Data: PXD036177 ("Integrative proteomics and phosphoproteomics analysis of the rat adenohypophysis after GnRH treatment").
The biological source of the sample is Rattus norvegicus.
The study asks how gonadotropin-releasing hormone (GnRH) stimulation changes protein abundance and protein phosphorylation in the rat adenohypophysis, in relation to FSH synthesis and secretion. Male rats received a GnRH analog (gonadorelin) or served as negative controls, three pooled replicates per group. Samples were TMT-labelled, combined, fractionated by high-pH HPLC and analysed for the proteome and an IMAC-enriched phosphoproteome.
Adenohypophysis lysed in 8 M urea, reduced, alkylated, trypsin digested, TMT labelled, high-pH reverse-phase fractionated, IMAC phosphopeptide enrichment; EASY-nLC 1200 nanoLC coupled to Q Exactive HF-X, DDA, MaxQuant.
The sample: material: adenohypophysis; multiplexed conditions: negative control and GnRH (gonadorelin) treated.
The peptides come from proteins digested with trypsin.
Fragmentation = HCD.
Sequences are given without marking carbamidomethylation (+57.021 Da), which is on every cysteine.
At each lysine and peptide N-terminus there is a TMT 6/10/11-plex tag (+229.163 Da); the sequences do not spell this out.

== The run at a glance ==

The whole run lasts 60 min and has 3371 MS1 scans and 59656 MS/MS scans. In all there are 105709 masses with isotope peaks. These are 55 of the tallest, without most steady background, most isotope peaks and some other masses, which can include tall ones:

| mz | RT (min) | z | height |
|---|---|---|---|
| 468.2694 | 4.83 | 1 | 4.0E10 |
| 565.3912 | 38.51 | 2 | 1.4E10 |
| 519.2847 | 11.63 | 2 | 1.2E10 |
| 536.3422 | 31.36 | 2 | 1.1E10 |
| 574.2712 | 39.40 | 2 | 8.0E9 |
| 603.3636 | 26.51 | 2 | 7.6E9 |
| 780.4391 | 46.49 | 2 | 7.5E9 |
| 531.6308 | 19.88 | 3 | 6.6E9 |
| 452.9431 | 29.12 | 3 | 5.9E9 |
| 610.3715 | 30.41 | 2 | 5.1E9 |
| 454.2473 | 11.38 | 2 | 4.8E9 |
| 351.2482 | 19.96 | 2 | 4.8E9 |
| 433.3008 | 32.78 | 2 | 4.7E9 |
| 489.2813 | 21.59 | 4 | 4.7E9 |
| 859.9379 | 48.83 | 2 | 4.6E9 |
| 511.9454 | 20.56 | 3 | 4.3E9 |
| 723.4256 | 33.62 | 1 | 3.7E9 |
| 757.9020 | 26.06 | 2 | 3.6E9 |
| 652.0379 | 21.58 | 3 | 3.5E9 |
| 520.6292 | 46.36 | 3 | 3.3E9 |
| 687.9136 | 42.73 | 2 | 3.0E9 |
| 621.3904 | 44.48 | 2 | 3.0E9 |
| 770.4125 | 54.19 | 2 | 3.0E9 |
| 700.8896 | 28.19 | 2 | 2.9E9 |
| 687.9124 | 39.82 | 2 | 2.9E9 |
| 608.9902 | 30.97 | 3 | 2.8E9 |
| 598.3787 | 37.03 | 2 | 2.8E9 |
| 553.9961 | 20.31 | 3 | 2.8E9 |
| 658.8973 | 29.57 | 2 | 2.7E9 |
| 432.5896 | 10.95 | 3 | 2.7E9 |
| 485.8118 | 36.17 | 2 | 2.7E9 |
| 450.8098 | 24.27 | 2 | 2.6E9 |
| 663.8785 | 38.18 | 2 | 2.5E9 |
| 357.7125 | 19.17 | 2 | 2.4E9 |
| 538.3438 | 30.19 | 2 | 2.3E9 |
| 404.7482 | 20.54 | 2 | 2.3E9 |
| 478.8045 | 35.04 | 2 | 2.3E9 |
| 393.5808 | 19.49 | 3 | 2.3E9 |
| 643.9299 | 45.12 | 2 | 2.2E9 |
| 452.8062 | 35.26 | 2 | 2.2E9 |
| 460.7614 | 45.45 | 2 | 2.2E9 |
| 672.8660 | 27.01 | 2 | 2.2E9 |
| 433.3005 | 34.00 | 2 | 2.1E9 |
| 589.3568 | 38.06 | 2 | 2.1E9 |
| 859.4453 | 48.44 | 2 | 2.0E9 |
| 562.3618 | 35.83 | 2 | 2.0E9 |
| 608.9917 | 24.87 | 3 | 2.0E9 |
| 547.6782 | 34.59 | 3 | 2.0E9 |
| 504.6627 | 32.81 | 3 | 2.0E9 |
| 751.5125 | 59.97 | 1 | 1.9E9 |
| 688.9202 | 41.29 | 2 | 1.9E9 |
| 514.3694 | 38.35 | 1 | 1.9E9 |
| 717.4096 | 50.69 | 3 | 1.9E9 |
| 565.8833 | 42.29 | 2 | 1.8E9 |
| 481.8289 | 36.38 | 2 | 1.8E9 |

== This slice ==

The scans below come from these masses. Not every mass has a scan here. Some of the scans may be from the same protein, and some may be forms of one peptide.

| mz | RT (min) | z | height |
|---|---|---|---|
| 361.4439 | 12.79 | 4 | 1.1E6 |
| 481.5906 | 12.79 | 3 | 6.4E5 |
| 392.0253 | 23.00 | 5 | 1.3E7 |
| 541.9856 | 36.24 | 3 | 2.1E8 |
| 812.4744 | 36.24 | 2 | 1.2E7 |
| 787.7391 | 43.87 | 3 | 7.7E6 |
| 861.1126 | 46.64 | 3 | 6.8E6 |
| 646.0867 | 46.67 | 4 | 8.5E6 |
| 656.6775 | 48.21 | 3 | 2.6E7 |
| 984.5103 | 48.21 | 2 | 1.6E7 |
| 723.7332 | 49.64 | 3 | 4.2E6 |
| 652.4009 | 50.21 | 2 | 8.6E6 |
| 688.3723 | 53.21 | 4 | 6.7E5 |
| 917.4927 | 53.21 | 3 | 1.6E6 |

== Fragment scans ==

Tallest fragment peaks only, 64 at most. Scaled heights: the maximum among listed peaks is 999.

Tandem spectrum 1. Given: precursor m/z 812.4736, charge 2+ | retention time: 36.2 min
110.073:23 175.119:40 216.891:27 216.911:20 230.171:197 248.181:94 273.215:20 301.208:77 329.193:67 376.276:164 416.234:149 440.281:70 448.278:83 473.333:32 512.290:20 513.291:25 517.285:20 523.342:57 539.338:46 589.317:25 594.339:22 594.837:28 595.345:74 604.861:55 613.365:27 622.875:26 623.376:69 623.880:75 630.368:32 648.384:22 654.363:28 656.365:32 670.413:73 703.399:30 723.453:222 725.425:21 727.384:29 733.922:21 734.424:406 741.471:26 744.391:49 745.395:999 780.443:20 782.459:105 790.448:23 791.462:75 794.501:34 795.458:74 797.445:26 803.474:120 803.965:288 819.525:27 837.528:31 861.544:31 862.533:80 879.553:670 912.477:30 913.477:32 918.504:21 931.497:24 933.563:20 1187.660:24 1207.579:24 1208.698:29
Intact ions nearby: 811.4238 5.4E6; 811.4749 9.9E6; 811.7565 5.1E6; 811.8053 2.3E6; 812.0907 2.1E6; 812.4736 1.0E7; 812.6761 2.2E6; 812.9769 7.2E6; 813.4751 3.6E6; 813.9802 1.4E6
Likeliest peptide: ADTLDPALLRPGR - 0.99
Source protein: 26S proteasome regulatory subunit 6B (Psmc4, Q63570)
Labelled peaks: 175.119 = y1, 230.171 = cleaved tag, 273.215 = a1, 301.208 = b1, 329.193 = y3, 416.234 = b2, 440.281 = y8²⁺, 517.285 = b3, 604.861 = y11²⁺, 630.368 = b4, 648.384 = b10²⁺, 725.425 = b12²⁺, 727.384 = b5-H2O, 745.395 = b5, 803.474 = precursor-H2O²⁺, 803.965 = precursor-NH3²⁺, 862.533 = y8-NH3, 879.553 = y8, 913.477 = b7, 1208.698 = y11

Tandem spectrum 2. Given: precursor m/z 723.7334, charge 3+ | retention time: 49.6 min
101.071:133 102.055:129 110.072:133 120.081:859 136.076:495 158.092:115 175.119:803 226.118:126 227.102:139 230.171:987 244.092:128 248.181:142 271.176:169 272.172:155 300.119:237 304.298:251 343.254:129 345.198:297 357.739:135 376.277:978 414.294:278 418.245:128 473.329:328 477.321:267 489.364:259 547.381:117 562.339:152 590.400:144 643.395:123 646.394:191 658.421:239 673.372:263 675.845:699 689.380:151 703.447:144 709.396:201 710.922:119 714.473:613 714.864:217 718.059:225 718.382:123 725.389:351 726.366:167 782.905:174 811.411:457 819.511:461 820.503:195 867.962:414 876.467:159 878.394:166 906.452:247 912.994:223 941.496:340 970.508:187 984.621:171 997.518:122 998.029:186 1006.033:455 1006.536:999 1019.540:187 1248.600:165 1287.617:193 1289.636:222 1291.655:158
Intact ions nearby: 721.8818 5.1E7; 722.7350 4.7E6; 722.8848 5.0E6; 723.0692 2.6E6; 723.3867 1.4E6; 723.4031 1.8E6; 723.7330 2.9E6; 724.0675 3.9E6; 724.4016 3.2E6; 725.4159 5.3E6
Likeliest peptide: DMCLEKDTLGLFLR - 0.99
Source protein: U5 small nuclear ribonucleoprotein 200 kDa helicase (Snrnp200, F1LNJ2)
Labelled peaks: 102.055 = imm(E), 120.081 = imm(F), 158.092 = y1-NH3, 175.119 = y1, 230.171 = cleaved tag, 271.176 = y2-NH3, 345.198 = b1, 418.245 = y3-NH3, 646.394 = y9²⁺, 675.845 = b7²⁺, 710.922 = y10²⁺, 718.059 = precursor-NH3³⁺, 726.366 = b8²⁺, 782.905 = b9²⁺, 811.411 = b10²⁺, 819.511 = y7, 867.962 = b11²⁺, 878.394 = b5, 912.994 = y13²⁺, 941.496 = b12²⁺, 998.029 = b13²⁺

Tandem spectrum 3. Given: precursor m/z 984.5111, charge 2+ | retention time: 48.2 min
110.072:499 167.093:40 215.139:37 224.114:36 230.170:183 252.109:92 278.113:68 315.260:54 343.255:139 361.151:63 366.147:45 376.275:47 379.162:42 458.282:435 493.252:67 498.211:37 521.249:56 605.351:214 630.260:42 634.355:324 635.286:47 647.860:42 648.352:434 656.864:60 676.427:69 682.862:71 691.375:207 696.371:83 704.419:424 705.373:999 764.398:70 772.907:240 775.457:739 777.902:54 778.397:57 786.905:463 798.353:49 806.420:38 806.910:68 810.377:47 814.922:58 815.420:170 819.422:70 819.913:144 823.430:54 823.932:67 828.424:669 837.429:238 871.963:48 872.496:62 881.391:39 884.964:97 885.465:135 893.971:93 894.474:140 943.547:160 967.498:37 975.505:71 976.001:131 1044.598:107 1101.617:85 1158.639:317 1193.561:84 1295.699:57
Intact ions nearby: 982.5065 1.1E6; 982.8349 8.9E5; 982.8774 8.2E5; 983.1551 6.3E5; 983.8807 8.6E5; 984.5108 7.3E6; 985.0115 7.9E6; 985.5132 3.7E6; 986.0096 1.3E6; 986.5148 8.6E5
Likeliest peptide: LDFVAPATGGHNYTLY - 0.99
Source protein: U5 small nuclear ribonucleoprotein 200 kDa helicase (Snrnp200, F1LNJ2)
Labelled peaks: 110.072 = imm(H), 215.139 = TL internal, 224.114 = HN-CO internal, 230.170 = cleaved tag, 252.109 = HN internal, 278.113 = NY internal, 315.260 = a1, 343.255 = b1, 361.151 = NYT-H2O internal, 379.162 = NYT internal, 458.282 = b2, 521.249 = PATGGH internal, 605.351 = b3, 648.352 = b11²⁺, 676.427 = a4, 696.371 = b12-H2O²⁺, 704.419 = b4, 705.373 = b12²⁺, 775.457 = b5, 777.902 = b13-H2O²⁺, 778.397 = b13-NH3²⁺, 786.905 = b13²⁺, 810.377 = y6, 828.424 = b14-H2O²⁺, 837.429 = b14²⁺, 884.964 = b15-H2O²⁺, 885.465 = b15-NH3²⁺, 893.971 = b15²⁺, 894.474 = b15²⁺+i, 943.547 = b7, 975.505 = precursor-H2O²⁺, 976.001 = precursor-NH3²⁺, 1044.598 = b8, 1101.617 = b9, 1158.639 = b10, 1193.561 = y11, 1295.699 = b11

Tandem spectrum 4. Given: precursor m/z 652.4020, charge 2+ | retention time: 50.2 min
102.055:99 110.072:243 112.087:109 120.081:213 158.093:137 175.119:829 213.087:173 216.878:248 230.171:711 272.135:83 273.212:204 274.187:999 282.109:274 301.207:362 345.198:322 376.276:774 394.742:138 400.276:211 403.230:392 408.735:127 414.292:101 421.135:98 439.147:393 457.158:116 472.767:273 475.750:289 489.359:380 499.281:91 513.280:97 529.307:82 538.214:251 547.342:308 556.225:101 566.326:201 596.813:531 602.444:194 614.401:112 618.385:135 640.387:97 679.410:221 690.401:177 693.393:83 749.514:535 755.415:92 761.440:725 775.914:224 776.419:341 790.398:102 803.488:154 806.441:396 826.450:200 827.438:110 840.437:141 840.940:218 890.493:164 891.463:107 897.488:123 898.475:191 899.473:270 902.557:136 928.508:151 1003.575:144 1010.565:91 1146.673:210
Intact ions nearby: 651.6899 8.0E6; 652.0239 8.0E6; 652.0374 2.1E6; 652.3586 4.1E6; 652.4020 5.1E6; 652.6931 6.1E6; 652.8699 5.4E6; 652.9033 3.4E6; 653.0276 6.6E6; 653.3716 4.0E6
Likeliest peptide: AIFEIVLNR - 0.99
Source protein: U5 small nuclear ribonucleoprotein 200 kDa helicase (Snrnp200, F1LNJ2)
Labelled peaks: 102.055 = imm(E), 112.087 = imm(R-NH3), 120.081 = imm(F), 158.093 = y1-NH3, 175.119 = y1, 230.171 = cleaved tag, 272.135 = y2-NH3, 273.212 = a1, 301.207 = b1, 414.292 = b2, 614.401 = y5, 690.401 = b4, 803.488 = b5, 902.557 = b6
Probably mixed in: AQHLHQLAADTYK/3 at m/z 652.04, with 376.276 = y1, 566.326 = b3, 640.387 = y3, 679.410 = b4, 755.415 = y4, 826.450 = y5, 897.488 = y6

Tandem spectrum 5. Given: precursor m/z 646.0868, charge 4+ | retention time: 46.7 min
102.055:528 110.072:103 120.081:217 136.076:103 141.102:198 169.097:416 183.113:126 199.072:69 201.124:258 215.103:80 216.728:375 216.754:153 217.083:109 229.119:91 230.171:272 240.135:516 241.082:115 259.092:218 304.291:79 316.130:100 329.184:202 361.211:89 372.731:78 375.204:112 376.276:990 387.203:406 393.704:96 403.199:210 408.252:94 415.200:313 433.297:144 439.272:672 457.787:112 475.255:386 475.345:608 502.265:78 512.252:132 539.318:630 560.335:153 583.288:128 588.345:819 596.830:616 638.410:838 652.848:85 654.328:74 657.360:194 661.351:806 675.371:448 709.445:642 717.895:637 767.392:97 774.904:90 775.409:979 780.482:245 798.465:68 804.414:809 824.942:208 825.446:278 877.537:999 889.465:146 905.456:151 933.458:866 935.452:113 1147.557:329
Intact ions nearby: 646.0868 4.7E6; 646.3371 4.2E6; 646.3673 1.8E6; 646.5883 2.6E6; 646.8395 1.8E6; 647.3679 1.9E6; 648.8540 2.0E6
Likeliest peptide: MNLSEEVDLEDYVARPDK - 0.99
Source protein: 26S proteasome regulatory subunit 6B (Psmc4, Q63570)
Labelled peaks: 102.055 = imm(E), 136.076 = imm(Y), 183.113 = LS-H2O internal, 199.072 = SE-H2O internal, 201.124 = LS internal, 215.103 = VD internal, 217.083 = SE internal, 229.119 = EV internal, 230.171 = cleaved tag, 241.082 = EE-H2O internal, 259.092 = EE internal, 361.211 = b1, 372.731 = y4²⁺, 376.276 = y1, 408.252 = y5²⁺, 457.787 = y6²⁺, 475.255 = b2, 539.318 = y7²⁺, 588.345 = b3, 596.830 = y8²⁺, 657.360 = b4-H2O, 661.351 = y9²⁺, 675.371 = b4, 717.895 = y10²⁺, 775.409 = y11²⁺, 798.465 = y5-NH3, 804.414 = b5, 824.942 = y12²⁺, 825.446 = y12²⁺+i, 889.465 = y13²⁺, 933.458 = b6, 1147.557 = b8

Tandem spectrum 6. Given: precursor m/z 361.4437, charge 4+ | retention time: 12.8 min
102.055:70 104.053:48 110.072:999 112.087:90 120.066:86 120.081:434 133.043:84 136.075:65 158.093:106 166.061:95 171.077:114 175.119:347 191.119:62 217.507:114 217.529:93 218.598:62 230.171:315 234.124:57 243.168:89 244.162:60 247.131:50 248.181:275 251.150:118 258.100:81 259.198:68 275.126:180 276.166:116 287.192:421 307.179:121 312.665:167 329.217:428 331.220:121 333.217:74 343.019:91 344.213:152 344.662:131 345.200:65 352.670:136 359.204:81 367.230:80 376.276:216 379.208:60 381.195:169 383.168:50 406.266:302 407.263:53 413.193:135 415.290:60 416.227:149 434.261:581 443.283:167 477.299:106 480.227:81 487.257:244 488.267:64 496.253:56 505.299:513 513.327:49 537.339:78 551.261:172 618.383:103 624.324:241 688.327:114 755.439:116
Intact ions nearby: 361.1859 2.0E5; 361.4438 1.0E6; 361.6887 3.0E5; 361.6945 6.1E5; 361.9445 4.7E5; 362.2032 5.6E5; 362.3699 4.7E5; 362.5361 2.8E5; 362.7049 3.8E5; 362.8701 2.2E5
Likeliest peptide: GFAIHHAGM[Oxidation]TR - 0.99
Source protein: U5 small nuclear ribonucleoprotein 200 kDa helicase (Snrnp200, F1LNJ2)
Labelled peaks: 104.053 = imm(M), 110.072 = imm(H), 112.087 = imm(R-NH3), 120.081 = imm(F), 158.093 = y1-NH3, 175.119 = y1, 230.171 = cleaved tag, 247.131 = HH-CO internal, 251.150 = IH internal, 259.198 = a1, 275.126 = HH internal, 276.166 = y2, 287.192 = b1, 312.665 = y6-CH4SO²⁺, 344.662 = y6²⁺, 359.204 = y3-CH4SO, 381.195 = y7-CH4SO²⁺, 406.266 = a2, 413.193 = y7²⁺, 416.227 = y4-CH4SO, 434.261 = b2, 477.299 = a3, 480.227 = y4, 496.253 = y9-H2O²⁺, 505.299 = b3, 551.261 = y5, 618.383 = b4, 624.324 = y6-CH4SO, 688.327 = y6, 755.439 = b5

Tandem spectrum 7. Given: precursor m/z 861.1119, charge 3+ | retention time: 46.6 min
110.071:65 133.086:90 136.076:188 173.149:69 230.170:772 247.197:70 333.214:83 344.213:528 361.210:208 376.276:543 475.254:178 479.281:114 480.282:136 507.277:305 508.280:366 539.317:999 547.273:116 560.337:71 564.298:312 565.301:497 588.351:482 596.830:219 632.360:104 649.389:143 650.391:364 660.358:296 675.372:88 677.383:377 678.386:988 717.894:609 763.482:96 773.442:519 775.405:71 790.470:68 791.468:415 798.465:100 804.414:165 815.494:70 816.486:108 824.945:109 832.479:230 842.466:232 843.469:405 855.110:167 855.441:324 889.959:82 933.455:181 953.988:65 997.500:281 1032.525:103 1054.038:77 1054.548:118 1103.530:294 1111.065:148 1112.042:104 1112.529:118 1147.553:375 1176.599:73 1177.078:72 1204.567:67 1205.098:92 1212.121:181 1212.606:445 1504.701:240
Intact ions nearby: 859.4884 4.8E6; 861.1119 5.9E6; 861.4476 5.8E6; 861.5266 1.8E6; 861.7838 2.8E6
Same neutral mass as scan 5, at another charge and at about the same time. The peaks in common include scan 5's b6, b8, y1, y7²⁺, y8²⁺, y10²⁺, y11²⁺ and y12²⁺.
Likeliest peptide: MNLSEEVDLEDYVARPDK - 0.99
Source protein: 26S proteasome regulatory subunit 6B (Psmc4, Q63570)
Labelled peaks: 136.076 = imm(Y), 230.170 = cleaved tag, 333.214 = a1, 361.210 = b1, 376.276 = y1, 475.254 = b2, 539.317 = y7²⁺, 588.351 = y3, 596.830 = y8²⁺, 675.372 = b4, 717.894 = y10²⁺, 775.405 = y11²⁺, 798.465 = y5-NH3, 804.414 = b5, 815.494 = y5, 824.945 = y12²⁺, 855.110 = precursor-H2O³⁺, 855.441 = precursor-NH3³⁺, 933.455 = b6, 953.988 = y14²⁺, 997.500 = b15²⁺, 1032.525 = b7, 1054.038 = y16²⁺, 1054.548 = y16²⁺+i, 1103.530 = b17²⁺, 1111.065 = y17²⁺, 1147.553 = b8, 1504.701 = b11

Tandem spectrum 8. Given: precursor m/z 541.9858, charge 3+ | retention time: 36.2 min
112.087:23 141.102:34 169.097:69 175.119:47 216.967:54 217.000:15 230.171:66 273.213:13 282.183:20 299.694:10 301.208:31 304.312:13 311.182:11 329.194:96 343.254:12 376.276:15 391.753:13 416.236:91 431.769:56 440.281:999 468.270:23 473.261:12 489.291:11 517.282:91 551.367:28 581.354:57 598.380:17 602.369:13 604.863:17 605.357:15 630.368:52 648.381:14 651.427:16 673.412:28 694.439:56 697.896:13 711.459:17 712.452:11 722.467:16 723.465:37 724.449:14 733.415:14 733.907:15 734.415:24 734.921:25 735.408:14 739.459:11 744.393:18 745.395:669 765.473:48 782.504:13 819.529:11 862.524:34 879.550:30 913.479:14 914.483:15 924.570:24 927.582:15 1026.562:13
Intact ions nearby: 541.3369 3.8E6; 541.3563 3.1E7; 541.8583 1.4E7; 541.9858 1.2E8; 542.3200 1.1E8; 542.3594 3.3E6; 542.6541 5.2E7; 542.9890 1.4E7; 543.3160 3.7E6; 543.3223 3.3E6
The same neutral mass as scan 1, at another charge and at about the same time. Shared peaks include scan 1's b5, b7, b10²⁺, y1, y3, y8, y8²⁺ and y11²⁺.
Likeliest peptide: ADTLDPALLRPGR - 0.99
Source protein: 26S proteasome regulatory subunit 6B (Psmc4, Q63570)
Labelled peaks: 112.087 = imm(R-NH3), 141.102 = PA-CO internal, 169.097 = PA internal, 175.119 = y1, 230.171 = cleaved tag, 273.213 = a1, 282.183 = PAL internal, 299.694 = y5²⁺, 301.208 = b1, 311.182 = y3-H2O, 329.194 = y3, 391.753 = y7²⁺, 416.236 = b2, 431.769 = y8-NH3²⁺, 440.281 = y8²⁺, 468.270 = y4-NH3, 489.291 = a3, 517.282 = b3, 551.367 = PALLR internal, 581.354 = y5-NH3, 598.380 = y5, 602.369 = a4, 604.863 = y11²⁺, 630.368 = b4, 648.381 = b10²⁺, 694.439 = y6-NH3, 711.459 = y6, 745.395 = b5, 765.473 = y7-NH3, 782.504 = y7, 862.524 = y8-NH3, 879.550 = y8, 913.479 = b7, 914.483 = b7+i, 1026.562 = b8

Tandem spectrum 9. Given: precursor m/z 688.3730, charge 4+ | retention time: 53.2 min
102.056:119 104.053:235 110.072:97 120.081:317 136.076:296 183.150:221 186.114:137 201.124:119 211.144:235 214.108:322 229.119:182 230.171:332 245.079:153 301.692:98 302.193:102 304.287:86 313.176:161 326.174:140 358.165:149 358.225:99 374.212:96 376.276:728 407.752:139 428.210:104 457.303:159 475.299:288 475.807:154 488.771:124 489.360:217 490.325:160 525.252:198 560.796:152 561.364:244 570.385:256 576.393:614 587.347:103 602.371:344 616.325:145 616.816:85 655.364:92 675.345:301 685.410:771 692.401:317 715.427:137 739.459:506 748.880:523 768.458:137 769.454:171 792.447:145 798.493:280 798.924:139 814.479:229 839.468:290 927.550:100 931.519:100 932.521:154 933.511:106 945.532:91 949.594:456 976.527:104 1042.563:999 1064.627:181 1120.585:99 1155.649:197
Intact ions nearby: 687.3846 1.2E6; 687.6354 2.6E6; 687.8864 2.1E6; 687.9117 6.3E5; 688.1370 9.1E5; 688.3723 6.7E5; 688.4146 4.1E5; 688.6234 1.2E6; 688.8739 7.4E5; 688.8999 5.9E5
Likeliest peptide: QVLDLEDLVFTQGSHFMANK - 0.99
Source protein: U5 small nuclear ribonucleoprotein 200 kDa helicase (Snrnp200, F1LNJ2)
Labelled peaks: 102.056 = imm(E), 104.053 = imm(M), 110.072 = imm(H), 120.081 = imm(F), 201.124 = LD-CO internal, 229.119 = LD internal, 230.171 = cleaved tag, 245.079 = ED internal, 326.174 = y6³⁺, 358.165 = DLE internal, 358.225 = b1, 376.276 = y1, 457.303 = b2, 488.771 = y6²⁺, 490.325 = y2, 560.796 = y8²⁺, 561.364 = y3, 570.385 = b3, 675.345 = y10²⁺, 685.410 = b4, 692.401 = y4, 748.880 = y11²⁺, 798.493 = b5, 839.468 = y5, 927.550 = b6, 976.527 = y6, 1042.563 = b7, 1120.585 = y8, 1155.649 = b8

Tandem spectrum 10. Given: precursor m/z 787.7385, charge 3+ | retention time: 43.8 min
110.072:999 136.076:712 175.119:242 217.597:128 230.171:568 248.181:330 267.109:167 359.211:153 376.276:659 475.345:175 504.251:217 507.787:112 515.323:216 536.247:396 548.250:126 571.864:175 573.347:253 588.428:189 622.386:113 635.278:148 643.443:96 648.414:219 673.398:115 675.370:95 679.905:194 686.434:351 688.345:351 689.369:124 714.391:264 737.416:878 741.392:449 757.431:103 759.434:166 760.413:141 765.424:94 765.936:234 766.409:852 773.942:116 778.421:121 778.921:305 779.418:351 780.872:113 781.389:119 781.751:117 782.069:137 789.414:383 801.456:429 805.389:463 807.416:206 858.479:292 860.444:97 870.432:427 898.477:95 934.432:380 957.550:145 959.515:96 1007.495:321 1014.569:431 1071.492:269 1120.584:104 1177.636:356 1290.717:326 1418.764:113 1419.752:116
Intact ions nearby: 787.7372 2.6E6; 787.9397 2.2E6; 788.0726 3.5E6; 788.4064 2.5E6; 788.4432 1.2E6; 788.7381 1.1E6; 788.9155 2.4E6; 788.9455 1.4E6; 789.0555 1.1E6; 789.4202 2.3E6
Likeliest peptide: ETLLN[Deamidated]GVGYLHEGLSPM[Oxidation]ER - 0.85; alternatively ETLLN[Deamidated]GVGYLHEGLSP[Oxidation]MER - 0.10
Source protein: U5 small nuclear ribonucleoprotein 200 kDa helicase (Snrnp200, F1LNJ2)
Labelled peaks (best match): 110.072 = imm(H), 136.076 = imm(Y), 175.119 = y1, 230.171 = cleaved tag, 267.109 = HE internal, 359.211 = b1, 504.251 = y9-CH4SO²⁺, 536.247 = y9²⁺, 548.250 = y4, 573.347 = b3, 635.278 = y5, 686.434 = b4, 714.391 = b11²⁺, 741.392 = y7-CH4SO, 766.409 = precursor-CH4SO³⁺, 778.921 = b12²⁺, 779.418 = b12²⁺+i, 780.872 = y14²⁺, 782.069 = precursor-NH3³⁺, 801.456 = b5, 805.389 = y7, 807.416 = b13²⁺, 858.479 = b6, 870.432 = y8-CH4SO, 898.477 = b15-H2O²⁺, 934.432 = y8, 957.550 = b7, 1007.495 = y9-CH4SO, 1014.569 = b8, 1071.492 = y9, 1120.584 = y10-CH4SO, 1177.636 = b9, 1290.717 = b10

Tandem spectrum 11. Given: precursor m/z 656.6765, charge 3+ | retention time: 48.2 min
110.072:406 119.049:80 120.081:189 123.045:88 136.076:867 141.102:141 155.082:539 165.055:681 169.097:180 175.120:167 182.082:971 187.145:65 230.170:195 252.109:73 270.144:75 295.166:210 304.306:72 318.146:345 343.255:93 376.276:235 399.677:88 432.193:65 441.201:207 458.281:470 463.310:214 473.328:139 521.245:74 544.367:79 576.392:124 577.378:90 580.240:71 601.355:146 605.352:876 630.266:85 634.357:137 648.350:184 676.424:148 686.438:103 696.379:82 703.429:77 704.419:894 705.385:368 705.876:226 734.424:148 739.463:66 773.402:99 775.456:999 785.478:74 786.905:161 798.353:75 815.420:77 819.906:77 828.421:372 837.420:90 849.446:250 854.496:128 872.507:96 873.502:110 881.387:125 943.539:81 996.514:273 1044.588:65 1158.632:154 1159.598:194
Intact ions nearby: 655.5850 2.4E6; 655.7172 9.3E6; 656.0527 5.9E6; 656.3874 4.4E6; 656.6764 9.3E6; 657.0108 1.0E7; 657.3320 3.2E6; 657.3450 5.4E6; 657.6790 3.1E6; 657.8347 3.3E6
The same neutral mass as scan 3, in a different charge state and at about the same time. Recurring here: that scan's b4, b5, b7, b8, b10, b11²⁺, b13²⁺ and b14²⁺.
Likeliest peptide: LDFVAPATGGHNYTLY - 0.99
Source protein: U5 small nuclear ribonucleoprotein 200 kDa helicase (Snrnp200, F1LNJ2)
Labelled peaks: 110.072 = imm(H), 120.081 = imm(F), 136.076 = imm(Y), 141.102 = AP-CO internal, 169.097 = AP internal, 182.082 = y1, 230.170 = cleaved tag, 252.109 = HN internal, 270.144 = PAT internal, 295.166 = y2, 343.255 = b1, 458.281 = b2, 521.245 = PATGGH internal, 605.352 = b3, 648.350 = b11²⁺, 676.424 = a4, 704.419 = b4, 775.456 = b5, 786.905 = b13²⁺, 828.421 = b14-H2O²⁺, 837.420 = b14²⁺, 854.496 = b6-H2O, 872.507 = b6, 943.539 = b7, 1044.588 = b8, 1158.632 = b10

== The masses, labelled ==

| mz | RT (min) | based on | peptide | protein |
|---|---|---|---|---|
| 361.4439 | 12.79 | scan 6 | GFAIHHAGM[Oxidation]TR | Snrnp200 |
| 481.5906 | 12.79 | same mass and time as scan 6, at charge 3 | GFAIHHAGM[Oxidation]TR | Snrnp200 |
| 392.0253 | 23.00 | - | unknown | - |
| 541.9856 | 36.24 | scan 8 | ADTLDPALLRPGR | Psmc4 |
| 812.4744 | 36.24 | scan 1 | ADTLDPALLRPGR | Psmc4 |
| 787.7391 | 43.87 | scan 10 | ETLLN[Deamidated]GVGYLHEGLSPM[Oxidation]ER (site uncertain) | Snrnp200 |
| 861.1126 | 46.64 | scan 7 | MNLSEEVDLEDYVARPDK | Psmc4 |
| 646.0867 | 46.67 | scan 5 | MNLSEEVDLEDYVARPDK | Psmc4 |
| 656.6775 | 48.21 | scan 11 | LDFVAPATGGHNYTLY | Snrnp200 |
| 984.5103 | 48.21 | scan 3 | LDFVAPATGGHNYTLY | Snrnp200 |
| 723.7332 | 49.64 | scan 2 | DMCLEKDTLGLFLR | Snrnp200 |
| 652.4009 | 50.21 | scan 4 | AIFEIVLNR | Snrnp200 |
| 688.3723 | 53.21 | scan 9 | QVLDLEDLVFTQGSHFMANK | Snrnp200 |
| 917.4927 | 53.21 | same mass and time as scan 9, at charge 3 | QVLDLEDLVFTQGSHFMANK | Snrnp200 |

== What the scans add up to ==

- Scans 1, 5, 7 and 8: 2 peptides of 26S proteasome regulatory subunit 6B (Psmc4, Q63570). These scans cover residues 314-326 and 352-369 of its 418 residues.
- Scans 2, 3, 4, 6, 9, 10 and 11: 6 peptides of U5 small nuclear ribonucleoprotein 200 kDa helicase (Snrnp200, F1LNJ2). These scans cover residues 407-426, 740-753, 781-791, 1094-1102, 1614-1632 and 2095-2110 of its 2139 residues.